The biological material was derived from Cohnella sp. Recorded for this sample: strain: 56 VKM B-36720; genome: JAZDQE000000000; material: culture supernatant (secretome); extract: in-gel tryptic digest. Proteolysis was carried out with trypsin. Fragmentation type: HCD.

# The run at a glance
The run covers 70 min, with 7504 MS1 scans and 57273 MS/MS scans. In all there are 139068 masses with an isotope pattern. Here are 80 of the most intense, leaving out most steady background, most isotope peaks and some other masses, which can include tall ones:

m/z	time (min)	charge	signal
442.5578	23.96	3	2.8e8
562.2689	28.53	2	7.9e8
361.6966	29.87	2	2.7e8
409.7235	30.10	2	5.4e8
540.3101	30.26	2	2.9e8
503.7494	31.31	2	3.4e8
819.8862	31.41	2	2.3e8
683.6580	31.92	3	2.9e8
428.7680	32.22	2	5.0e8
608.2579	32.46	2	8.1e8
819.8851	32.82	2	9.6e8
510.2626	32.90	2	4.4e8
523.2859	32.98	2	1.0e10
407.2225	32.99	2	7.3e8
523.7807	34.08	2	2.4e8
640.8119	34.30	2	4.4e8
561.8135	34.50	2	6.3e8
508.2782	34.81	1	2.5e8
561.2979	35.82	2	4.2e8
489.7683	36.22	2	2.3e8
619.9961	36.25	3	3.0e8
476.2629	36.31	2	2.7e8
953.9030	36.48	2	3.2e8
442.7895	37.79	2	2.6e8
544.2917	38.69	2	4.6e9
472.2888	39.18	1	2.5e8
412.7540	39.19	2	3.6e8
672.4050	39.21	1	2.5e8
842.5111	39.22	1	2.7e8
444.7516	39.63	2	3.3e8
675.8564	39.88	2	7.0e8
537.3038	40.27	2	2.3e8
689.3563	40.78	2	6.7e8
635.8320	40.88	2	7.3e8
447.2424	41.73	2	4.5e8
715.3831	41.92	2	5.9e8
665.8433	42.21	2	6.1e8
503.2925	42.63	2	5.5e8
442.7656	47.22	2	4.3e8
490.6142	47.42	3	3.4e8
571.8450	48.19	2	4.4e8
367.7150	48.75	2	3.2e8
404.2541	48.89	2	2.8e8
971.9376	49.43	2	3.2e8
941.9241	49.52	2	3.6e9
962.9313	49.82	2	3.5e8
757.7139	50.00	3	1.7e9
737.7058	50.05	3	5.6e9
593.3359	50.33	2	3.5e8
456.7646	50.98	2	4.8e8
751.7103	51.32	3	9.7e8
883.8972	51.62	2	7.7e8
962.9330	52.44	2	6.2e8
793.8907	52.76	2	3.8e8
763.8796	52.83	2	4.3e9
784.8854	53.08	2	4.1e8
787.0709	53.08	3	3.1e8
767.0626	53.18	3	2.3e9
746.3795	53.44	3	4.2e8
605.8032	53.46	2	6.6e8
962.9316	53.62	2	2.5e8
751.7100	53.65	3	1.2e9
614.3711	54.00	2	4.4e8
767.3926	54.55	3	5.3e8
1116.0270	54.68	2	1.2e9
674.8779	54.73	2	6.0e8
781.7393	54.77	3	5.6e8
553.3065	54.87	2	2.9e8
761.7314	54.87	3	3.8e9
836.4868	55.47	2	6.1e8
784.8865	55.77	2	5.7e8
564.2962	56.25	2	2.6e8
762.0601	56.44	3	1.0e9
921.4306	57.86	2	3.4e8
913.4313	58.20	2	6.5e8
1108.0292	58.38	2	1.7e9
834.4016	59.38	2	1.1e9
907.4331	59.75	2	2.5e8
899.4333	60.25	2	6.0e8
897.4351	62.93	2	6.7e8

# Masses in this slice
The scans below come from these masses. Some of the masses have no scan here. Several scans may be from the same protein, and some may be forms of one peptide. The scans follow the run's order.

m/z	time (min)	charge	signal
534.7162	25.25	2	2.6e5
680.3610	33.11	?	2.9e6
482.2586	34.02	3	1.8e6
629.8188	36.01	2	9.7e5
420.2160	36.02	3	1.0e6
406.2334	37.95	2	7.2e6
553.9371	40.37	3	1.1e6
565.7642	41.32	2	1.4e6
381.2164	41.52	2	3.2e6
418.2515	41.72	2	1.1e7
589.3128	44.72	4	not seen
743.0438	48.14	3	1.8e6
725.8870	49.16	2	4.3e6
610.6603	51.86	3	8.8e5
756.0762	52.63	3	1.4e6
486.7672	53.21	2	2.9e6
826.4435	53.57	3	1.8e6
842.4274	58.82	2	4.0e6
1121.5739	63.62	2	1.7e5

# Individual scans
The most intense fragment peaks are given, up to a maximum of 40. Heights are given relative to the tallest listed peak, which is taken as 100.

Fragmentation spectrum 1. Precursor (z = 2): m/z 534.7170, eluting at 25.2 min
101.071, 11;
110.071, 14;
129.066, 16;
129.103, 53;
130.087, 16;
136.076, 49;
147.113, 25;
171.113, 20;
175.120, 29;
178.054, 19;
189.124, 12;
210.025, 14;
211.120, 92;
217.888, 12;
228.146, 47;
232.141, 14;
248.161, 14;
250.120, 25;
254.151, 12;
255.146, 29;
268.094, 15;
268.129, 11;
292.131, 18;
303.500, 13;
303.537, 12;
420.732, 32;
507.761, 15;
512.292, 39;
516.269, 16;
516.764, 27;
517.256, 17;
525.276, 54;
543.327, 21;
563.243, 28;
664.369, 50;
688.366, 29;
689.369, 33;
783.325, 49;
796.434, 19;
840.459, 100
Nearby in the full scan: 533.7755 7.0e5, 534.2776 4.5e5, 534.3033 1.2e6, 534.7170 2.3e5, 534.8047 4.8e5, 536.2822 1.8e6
Fragment assignments:
m/z 175.120: y1 +R
m/z 232.141: y2 +G
m/z 563.243: y5 +SED
m/z 783.325: y7 +GY
m/z 268.094: b2-H2O
m/z 129.066: a1
m/z 136.076: imm Y
Possible identities:
1) [+42.0106]-NEGYSEDGR (confidence 60%)

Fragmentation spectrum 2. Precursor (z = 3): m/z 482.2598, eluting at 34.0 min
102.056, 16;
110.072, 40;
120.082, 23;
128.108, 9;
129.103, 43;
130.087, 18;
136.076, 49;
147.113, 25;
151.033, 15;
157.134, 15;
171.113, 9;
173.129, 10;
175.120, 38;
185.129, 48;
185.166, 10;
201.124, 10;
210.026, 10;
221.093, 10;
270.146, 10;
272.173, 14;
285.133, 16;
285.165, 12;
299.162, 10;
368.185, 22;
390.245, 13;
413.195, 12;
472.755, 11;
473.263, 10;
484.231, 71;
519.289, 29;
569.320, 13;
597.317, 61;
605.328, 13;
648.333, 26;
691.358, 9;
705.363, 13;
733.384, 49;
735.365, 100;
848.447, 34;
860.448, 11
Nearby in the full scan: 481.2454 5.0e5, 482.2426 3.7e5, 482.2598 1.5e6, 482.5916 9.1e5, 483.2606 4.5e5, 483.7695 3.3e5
Fragment assignments:
m/z 175.120: y1 +R
m/z 390.245: y3 +SK
m/z 519.289: y4 +E
m/z 648.333: y5 +E
m/z 735.365: y6 +S
m/z 368.185: y6 2+
m/z 848.447: y7 +I
m/z 285.133: b2 +HF
m/z 413.195: b3 +Q
m/z 484.231: b4 +A
m/z 597.317: b5 +I
m/z 299.162: b5 2+
m/z 472.755: y8-NH3 2+
m/z 569.320: a5
m/z 157.134: internal AI-CO
m/z 173.129: internal IS-CO
m/z 185.129: internal AI
m/z 201.124: internal IS
m/z 102.056: imm E
m/z 110.072: imm H
m/z 120.082: imm F
Possible identities:
1) HFQAIISEESKR (confidence 99%)

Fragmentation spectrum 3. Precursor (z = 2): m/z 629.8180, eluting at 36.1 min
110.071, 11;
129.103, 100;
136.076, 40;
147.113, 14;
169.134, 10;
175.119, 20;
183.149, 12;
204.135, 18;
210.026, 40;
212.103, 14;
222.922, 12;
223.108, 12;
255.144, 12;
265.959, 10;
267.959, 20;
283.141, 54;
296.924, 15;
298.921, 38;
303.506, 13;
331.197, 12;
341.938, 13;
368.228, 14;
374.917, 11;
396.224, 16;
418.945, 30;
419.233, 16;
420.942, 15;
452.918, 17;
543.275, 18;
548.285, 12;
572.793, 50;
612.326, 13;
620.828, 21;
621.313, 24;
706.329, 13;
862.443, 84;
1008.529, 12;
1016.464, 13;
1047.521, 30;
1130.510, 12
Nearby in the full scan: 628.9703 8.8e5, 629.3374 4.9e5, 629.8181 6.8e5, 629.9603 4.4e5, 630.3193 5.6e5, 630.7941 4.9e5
Fragment assignments:
m/z 147.113: y1 +K
m/z 331.197: y3 +SP
m/z 543.275: y5 +PD
m/z 706.329: y6 +Y
m/z 1016.464: y8 +YF
m/z 1130.510: y9 +N
m/z 129.103: y1-H2O
m/z 136.076: imm Y
Possible identities:
1) KNYFYPDSPK (confidence 90%)

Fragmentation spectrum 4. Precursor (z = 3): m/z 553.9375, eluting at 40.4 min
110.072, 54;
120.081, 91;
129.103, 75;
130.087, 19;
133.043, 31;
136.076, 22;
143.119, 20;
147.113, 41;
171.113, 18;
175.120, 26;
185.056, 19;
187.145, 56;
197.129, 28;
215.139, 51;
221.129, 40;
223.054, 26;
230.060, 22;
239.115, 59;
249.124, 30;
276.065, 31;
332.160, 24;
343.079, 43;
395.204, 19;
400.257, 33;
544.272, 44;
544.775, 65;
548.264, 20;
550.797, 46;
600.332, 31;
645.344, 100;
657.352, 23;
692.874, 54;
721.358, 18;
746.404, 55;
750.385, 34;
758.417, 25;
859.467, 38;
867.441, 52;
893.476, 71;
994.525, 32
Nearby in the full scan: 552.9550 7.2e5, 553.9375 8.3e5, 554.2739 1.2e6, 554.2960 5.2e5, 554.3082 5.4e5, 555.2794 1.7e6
Fragment assignments:
m/z 147.113: y1 +K
m/z 550.797: y9 2+
m/z 600.332: y10 2+ +V
m/z 657.352: y11 2+ +N
m/z 692.874: y12 2+ +A
m/z 750.385: y13 2+ +D
m/z 276.065: b2 +C[+57.0215]D
m/z 129.103: y1-H2O
m/z 130.087: y1-NH3
m/z 133.043: a1
m/z 548.264: p-NH3 3+
Possible identities:
1) C[+57.0215]DANVSIRPWGQEK (confidence 90%)

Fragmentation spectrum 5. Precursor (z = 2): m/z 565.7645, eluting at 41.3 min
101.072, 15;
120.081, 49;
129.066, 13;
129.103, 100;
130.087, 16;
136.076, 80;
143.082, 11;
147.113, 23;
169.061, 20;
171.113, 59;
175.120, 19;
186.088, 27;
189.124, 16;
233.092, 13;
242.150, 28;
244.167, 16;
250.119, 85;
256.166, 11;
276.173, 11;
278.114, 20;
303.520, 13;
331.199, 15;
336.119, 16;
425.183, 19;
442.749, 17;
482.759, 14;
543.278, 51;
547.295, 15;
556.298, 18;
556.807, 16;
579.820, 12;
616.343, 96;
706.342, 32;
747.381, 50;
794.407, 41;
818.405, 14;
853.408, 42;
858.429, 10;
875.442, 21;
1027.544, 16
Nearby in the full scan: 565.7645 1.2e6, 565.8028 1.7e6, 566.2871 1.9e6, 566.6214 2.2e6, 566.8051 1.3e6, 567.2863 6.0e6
Against scan 3, the neutral mass is about 128.11 Da lighter. The peaks in common include that scan's y1, y3, y5 and y6.
Fragment assignments:
m/z 147.113: y1 +K
m/z 244.167: y2 +P
m/z 331.199: y3 +S
m/z 543.278: y5 +PD
m/z 706.342: y6 +Y
m/z 853.408: y7 +F
m/z 278.114: b2 +NY
m/z 425.183: b3 +F
m/z 129.103: y1-H2O
m/z 130.087: y1-NH3
m/z 250.119: a2
m/z 120.081: imm F
m/z 136.076: imm Y
Possible identities:
1) NYFYPDSPK (confidence 99%)

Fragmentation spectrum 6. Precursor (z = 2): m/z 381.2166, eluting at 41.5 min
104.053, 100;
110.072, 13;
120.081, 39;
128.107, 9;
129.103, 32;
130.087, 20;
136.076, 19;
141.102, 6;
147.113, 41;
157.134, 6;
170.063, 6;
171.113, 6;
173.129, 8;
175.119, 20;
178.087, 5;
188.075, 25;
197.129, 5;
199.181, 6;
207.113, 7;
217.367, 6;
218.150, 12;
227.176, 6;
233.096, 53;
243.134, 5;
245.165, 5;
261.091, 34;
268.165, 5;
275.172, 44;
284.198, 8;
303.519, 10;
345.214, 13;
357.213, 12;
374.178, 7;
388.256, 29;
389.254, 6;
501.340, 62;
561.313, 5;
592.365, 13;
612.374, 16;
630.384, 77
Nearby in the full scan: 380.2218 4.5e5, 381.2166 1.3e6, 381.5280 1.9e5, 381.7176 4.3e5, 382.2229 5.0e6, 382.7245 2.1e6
Fragment assignments:
m/z 147.113: y1 +K
m/z 218.150: y2 +A
m/z 275.172: y3 +G
m/z 388.256: y4 +L
m/z 501.340: y5 +L
m/z 630.384: y6 +E
m/z 261.091: b2 +ME
m/z 374.178: b3 +L
m/z 129.103: y1-H2O
m/z 130.087: y1-NH3
m/z 612.374: y6-H2O
m/z 233.096: a2
m/z 171.113: internal LG
m/z 199.181: internal LL-CO
m/z 227.176: internal LL
m/z 243.134: internal EL
m/z 284.198: internal LLG
m/z 104.053: imm M
Possible identities:
1) MELLGAK (confidence 99%)

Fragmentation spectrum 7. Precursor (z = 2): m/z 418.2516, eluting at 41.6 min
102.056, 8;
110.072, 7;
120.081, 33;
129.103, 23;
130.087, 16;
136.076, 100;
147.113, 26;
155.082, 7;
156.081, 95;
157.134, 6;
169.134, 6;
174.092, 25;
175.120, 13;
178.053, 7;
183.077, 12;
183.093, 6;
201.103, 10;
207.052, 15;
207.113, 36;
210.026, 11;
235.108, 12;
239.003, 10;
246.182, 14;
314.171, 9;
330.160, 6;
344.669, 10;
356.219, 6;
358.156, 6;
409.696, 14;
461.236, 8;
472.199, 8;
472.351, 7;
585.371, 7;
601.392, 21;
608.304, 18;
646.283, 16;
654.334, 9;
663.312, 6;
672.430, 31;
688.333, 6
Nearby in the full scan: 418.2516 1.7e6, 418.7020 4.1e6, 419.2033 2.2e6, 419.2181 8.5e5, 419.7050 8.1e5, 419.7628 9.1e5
Fragment assignments:
m/z 147.113: y1 +K
m/z 246.182: y2 +V
m/z 472.351: y4 +LI
m/z 601.392: y5 +E
m/z 672.430: y6 +A
m/z 235.108: b2 +YA
m/z 129.103: y1-H2O
m/z 130.087: y1-NH3
m/z 207.113: a2
m/z 314.171: internal AEL
m/z 356.219: internal ELI
m/z 102.056: imm E
m/z 136.076: imm Y
Possible identities:
1) YAELIVK (confidence 99%)

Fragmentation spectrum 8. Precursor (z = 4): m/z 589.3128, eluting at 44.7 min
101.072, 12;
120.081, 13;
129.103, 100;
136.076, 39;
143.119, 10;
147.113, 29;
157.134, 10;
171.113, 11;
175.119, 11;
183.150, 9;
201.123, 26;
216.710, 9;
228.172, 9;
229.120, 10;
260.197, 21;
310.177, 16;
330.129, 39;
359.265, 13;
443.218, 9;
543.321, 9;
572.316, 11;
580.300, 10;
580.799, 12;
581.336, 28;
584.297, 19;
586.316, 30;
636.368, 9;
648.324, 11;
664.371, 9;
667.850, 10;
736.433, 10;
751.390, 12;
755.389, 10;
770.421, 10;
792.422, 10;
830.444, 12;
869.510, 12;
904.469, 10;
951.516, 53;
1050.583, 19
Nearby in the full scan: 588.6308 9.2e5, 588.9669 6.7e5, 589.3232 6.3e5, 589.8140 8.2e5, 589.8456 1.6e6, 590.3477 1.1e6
Fragment assignments:
m/z 147.113: y1 +K
m/z 260.197: y2 +L
m/z 904.469: y8
m/z 586.316: y11 2+ +PGI
m/z 667.850: y12 2+ +Y
m/z 664.371: b6
m/z 792.422: b8 +AG
m/z 129.103: y1-H2O
m/z 136.076: imm Y
Possible identities:
1) KTYSIAAGLDYPGIGPEHSHLK (confidence 90%)

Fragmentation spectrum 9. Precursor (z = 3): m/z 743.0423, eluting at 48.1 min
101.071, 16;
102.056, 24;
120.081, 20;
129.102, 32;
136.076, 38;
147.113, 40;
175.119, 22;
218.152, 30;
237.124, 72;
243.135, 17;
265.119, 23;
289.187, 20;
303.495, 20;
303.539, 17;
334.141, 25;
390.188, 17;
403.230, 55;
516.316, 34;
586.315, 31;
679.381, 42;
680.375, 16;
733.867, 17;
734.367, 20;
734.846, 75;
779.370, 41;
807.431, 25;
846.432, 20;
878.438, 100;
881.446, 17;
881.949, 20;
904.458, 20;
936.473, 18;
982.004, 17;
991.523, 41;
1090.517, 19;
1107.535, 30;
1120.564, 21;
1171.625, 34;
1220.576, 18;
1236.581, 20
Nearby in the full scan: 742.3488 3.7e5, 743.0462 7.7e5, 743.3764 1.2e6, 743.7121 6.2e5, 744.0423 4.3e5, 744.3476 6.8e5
Fragment assignments:
m/z 147.113: y1 +K
m/z 904.458: y8
m/z 1171.625: y11 +PGI
m/z 586.315: y11 2+
m/z 881.446: y17 2+
m/z 265.119: b2 +TY
m/z 129.102: y1-H2O
m/z 334.141: b3-H2O
m/z 237.124: a2
m/z 102.056: imm E
m/z 136.076: imm Y
m/z 881.949: y17 2+ isotope
Possible identities:
1) TYSIAAGLDYPGIGPEHSHLK with an M+1 precursor (confidence 75%)

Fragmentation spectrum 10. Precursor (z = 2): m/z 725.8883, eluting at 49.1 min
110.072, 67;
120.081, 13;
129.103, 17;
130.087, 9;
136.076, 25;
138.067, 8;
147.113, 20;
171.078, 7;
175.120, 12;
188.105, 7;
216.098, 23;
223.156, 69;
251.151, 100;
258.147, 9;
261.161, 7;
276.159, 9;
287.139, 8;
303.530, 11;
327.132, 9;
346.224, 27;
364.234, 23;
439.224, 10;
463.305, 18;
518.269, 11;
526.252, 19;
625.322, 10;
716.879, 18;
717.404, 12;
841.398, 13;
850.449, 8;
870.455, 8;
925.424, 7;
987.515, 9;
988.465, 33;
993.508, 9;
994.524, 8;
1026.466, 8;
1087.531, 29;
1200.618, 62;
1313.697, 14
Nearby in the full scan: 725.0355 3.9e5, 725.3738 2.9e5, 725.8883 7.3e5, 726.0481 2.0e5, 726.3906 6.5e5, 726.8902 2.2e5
Fragment assignments:
m/z 147.113: y1 +K
m/z 276.159: y2 +E
m/z 439.224: y3 +Y
m/z 526.252: y4 +S
m/z 625.322: y5 +V
m/z 841.398: y7 +SE
m/z 988.465: y8 +F
m/z 1087.531: y9 +V
m/z 1200.618: y10 +L
m/z 1313.697: y11 +L
m/z 251.151: b2 +HL
m/z 364.234: b3 +L
m/z 463.305: b4 +V
m/z 129.103: y1-H2O
m/z 130.087: y1-NH3
m/z 258.147: y2-H2O
m/z 346.224: b3-H2O
m/z 223.156: a2
m/z 716.879: p-H2O 2+
m/z 110.072: imm H
m/z 120.081: imm F
m/z 136.076: imm Y
Possible identities:
1) HLLVFSEVSYEK (confidence 99%)

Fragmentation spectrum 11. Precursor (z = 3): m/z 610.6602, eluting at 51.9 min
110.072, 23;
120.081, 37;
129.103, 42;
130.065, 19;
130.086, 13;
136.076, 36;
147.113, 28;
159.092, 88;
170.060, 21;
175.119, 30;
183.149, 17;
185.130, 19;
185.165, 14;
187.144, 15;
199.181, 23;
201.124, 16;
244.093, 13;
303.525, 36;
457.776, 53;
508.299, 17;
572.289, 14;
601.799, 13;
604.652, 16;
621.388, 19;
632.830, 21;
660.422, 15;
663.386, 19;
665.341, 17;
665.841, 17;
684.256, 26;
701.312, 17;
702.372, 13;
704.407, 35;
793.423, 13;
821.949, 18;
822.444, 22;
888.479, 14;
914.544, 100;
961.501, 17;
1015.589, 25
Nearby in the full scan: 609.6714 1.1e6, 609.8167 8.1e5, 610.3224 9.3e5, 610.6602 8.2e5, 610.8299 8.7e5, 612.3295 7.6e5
Fragment assignments:
m/z 175.119: y1 +R
m/z 704.407: y6
m/z 914.544: y8 +PL
m/z 457.776: y8 2+
m/z 1015.589: y9 +T
m/z 508.299: y9 2+
m/z 821.949: y16 2+
m/z 604.652: p-NH3 3+
m/z 201.124: internal LS
m/z 244.093: internal DGA
m/z 159.092: imm W
m/z 822.444: y16 2+ isotope
Possible identities:
1) WGDGAVDITPLSSLNKR with an M+1 precursor (confidence 90%)

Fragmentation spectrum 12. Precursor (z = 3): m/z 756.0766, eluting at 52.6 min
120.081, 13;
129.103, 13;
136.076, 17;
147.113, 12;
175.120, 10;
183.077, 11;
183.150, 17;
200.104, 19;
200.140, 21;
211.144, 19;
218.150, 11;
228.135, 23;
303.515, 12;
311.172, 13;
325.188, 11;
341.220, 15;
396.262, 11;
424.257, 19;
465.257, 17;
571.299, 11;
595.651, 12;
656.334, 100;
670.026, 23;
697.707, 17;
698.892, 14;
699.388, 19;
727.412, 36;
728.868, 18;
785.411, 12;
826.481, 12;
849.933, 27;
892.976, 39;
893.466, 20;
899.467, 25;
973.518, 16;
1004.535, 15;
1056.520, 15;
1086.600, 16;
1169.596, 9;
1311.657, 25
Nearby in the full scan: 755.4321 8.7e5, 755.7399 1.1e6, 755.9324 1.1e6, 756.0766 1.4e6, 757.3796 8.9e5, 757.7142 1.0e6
Fragment assignments:
m/z 147.113: y1 +K
m/z 218.150: y2 +A
m/z 465.257: y8 2+
m/z 571.299: y10 2+ +PD
m/z 728.868: y13 2+ +VSE
m/z 785.411: y14 2+ +I
m/z 849.933: y15 2+ +E
m/z 899.467: y16 2+ +V
m/z 1004.535: y18 2+ +PL
m/z 670.026: y18 3+
m/z 200.140: y2-H2O
m/z 129.103: a2
Possible identities:
1) VGTPLVEIVSEPDIRSPEEAK with an M+1 precursor (confidence 90%)

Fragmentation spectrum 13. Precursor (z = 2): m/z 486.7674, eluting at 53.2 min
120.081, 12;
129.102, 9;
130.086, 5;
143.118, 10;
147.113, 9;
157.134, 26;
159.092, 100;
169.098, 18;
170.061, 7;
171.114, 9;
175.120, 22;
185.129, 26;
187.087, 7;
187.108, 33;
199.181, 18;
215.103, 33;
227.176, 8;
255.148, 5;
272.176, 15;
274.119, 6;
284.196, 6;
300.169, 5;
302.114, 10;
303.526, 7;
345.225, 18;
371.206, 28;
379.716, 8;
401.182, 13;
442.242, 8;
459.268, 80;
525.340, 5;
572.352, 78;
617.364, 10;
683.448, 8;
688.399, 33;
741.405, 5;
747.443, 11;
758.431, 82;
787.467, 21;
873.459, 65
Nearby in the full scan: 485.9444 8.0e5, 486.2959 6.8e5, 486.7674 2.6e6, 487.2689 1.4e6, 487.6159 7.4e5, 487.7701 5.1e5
Fragment assignments:
m/z 175.120: y1 +R
m/z 345.225: y3 +GL
m/z 459.268: y4 +N
m/z 572.352: y5 +L
m/z 758.431: y6 +W
m/z 379.716: y6 2+
m/z 873.459: y7 +D
m/z 215.103: b2 +VD
m/z 401.182: b3 +W
m/z 442.242: y4-NH3
m/z 741.405: y6-NH3
m/z 371.206: y6-NH3 2+
m/z 187.108: a2
m/z 143.118: internal GL-CO
m/z 171.114: internal GL
m/z 272.176: internal WL-CO
m/z 274.119: internal DW-CO
m/z 300.169: internal WL
m/z 302.114: internal DW
m/z 159.092: imm W
Possible identities:
1) VDWLNGLR (confidence 99%)

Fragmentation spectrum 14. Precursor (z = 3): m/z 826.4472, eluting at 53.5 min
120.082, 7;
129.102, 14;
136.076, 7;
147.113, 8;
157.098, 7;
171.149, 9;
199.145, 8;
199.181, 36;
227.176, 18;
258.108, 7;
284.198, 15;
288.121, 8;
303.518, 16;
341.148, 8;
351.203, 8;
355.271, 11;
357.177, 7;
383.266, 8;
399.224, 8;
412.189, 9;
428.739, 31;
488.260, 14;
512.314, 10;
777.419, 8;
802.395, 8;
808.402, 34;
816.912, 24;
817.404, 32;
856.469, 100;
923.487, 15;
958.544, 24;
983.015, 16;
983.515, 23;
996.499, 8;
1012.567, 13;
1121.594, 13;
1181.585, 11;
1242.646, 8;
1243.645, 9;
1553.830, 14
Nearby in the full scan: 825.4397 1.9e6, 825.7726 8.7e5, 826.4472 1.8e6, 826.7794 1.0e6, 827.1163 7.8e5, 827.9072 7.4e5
Fragment assignments:
m/z 147.113: y1 +K
m/z 351.203: y3 +GF
m/z 488.260: y4 +H
m/z 227.176: b2 +LI
m/z 284.198: b3 +G
m/z 383.266: b4 +V
m/z 512.314: b5 +E
m/z 923.487: b9
m/z 1121.594: b11 +PT
m/z 129.102: y1-H2O
m/z 199.181: a2
m/z 355.271: a4
m/z 288.121: internal TEG
m/z 341.148: internal PDQ
m/z 399.224: internal IGVE
m/z 120.082: imm F
Possible identities:
1) LIGVEPDQAPTLTEGVPGVIHGFK with an M+3 precursor (confidence 70%)
2) LIGVEPDQ[+0.9840]APTLTEGVPGVIHGFK with an M+2 precursor (confidence 20%)

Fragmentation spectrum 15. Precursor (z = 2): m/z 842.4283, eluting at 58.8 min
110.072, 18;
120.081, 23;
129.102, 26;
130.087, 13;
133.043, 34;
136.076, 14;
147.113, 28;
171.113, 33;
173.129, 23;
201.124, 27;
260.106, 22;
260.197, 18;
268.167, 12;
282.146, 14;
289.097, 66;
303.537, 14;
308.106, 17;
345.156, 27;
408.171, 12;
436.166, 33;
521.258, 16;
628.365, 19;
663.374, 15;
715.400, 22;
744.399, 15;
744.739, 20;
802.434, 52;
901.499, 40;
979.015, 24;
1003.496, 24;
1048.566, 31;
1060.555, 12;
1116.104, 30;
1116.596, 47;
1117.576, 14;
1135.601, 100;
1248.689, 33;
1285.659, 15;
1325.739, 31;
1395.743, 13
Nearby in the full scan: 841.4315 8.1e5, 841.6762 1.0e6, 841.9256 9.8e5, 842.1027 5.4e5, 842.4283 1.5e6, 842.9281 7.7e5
Fragment assignments:
m/z 147.113: y1 +K
m/z 260.197: y2 +L
m/z 628.365: y6
m/z 715.400: y7 +S
m/z 802.434: y8 +S
m/z 901.499: y9 +V
m/z 1048.566: y10 +F
m/z 1135.601: y11 +S
m/z 1248.689: y12 +I
m/z 1395.743: y13 +F
m/z 289.097: b3 +GAC[+57.0215]
m/z 436.166: b4 +F
m/z 129.102: y1-H2O
m/z 130.087: y1-NH3
m/z 408.171: a4
m/z 173.129: internal IS-CO
m/z 201.124: internal IS
m/z 308.106: internal C[+57.0215]F
m/z 120.081: imm F
m/z 133.043: imm C(cam)
Possible identities:
1) GAC[+57.0215]FISFVSSGPDVLK (confidence 99%)

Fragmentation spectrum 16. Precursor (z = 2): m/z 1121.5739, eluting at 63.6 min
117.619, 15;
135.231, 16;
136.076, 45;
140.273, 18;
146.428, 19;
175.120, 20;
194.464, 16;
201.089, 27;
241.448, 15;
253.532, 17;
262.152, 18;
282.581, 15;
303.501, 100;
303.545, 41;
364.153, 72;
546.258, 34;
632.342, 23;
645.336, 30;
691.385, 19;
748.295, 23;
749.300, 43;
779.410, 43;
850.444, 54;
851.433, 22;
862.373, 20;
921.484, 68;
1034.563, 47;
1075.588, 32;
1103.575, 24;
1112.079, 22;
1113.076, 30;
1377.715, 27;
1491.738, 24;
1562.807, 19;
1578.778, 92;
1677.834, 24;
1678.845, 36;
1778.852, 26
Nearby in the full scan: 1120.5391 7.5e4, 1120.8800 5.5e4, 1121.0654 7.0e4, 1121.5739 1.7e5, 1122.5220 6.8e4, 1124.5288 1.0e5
Fragment assignments:
m/z 175.120: y1 +R
m/z 262.152: y2 +S
m/z 632.342: y5 +QEL
m/z 779.410: y6 +F
m/z 850.444: y7 +A
m/z 921.484: y8 +A
m/z 1034.563: y9 +L
m/z 201.089: b2 +AE
m/z 364.153: b3 +Y
m/z 136.076: imm Y
Possible identities:
1) AEYATVTNEEVLAAFQELSR with an M+1 precursor (confidence 85%)

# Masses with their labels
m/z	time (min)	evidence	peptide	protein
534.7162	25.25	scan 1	[+42.0106]-NEGYSEDGR (uncertain)	YpuI family protein (A0ABT6TIF1), if the peptide is right
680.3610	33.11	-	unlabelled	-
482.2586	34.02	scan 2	HFQAIISEESKR	trpB
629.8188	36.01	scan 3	KNYFYPDSPK	gatB
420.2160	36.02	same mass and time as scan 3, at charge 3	KNYFYPDSPK	gatB
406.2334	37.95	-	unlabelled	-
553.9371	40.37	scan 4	C[+57.0215]DANVSIRPWGQEK	gatB
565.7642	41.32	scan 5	NYFYPDSPK	gatB
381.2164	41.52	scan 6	MELLGAK	trpB
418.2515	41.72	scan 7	YAELIVK	Aminopeptidase (A0ABT6TIN9)
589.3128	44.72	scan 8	KTYSIAAGLDYPGIGPEHSHLK	trpB
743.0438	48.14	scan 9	TYSIAAGLDYPGIGPEHSHLK with an M+1 precursor (uncertain)	trpB, if the peptide is right
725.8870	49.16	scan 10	HLLVFSEVSYEK	YpuI family protein (A0ABT6TIF1)
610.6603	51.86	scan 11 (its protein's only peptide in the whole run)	WGDGAVDITPLSSLNKR with an M+1 precursor	nadE (rests on one peptide)
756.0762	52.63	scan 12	VGTPLVEIVSEPDIRSPEEAK with an M+1 precursor	gatB
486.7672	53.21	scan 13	VDWLNGLR	Aminopeptidase (A0ABT6TIN9)
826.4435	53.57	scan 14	LIGVEPDQAPTLTEGVPGVIHGFK with an M+3 precursor (uncertain)	a variant or close relative of trpB
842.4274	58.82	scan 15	GAC[+57.0215]FISFVSSGPDVLK	Aminopeptidase (A0ABT6TIN9)
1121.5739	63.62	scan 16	AEYATVTNEEVLAAFQELSR with an M+1 precursor	a variant or close relative of trpB

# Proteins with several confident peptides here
- Scans 2, 6, 8, 14 and 16: 5 peptides of Tryptophan synthase beta chain (trpB, A0ABT6TQ94, Cohnella hashimotonis) or of its close relatives. Scan 9 may belong here too.
- Scans 3, 4, 5 and 12: 4 peptides of Aspartyl/glutamyl-tRNA(Asn/Gln) amidotransferase subunit B (gatB, A0ABT6TKZ9, Cohnella hashimotonis). These scans cover residues 83-92, 150-170 and 197-210 of its 481 residues.
- Scans 7, 13 and 15: 3 peptides of Aminopeptidase (KB449_16580, A0ABT6TIN9, Cohnella hashimotonis). These scans cover residues 11-17, 95-110 and 199-206 of its 409 residues.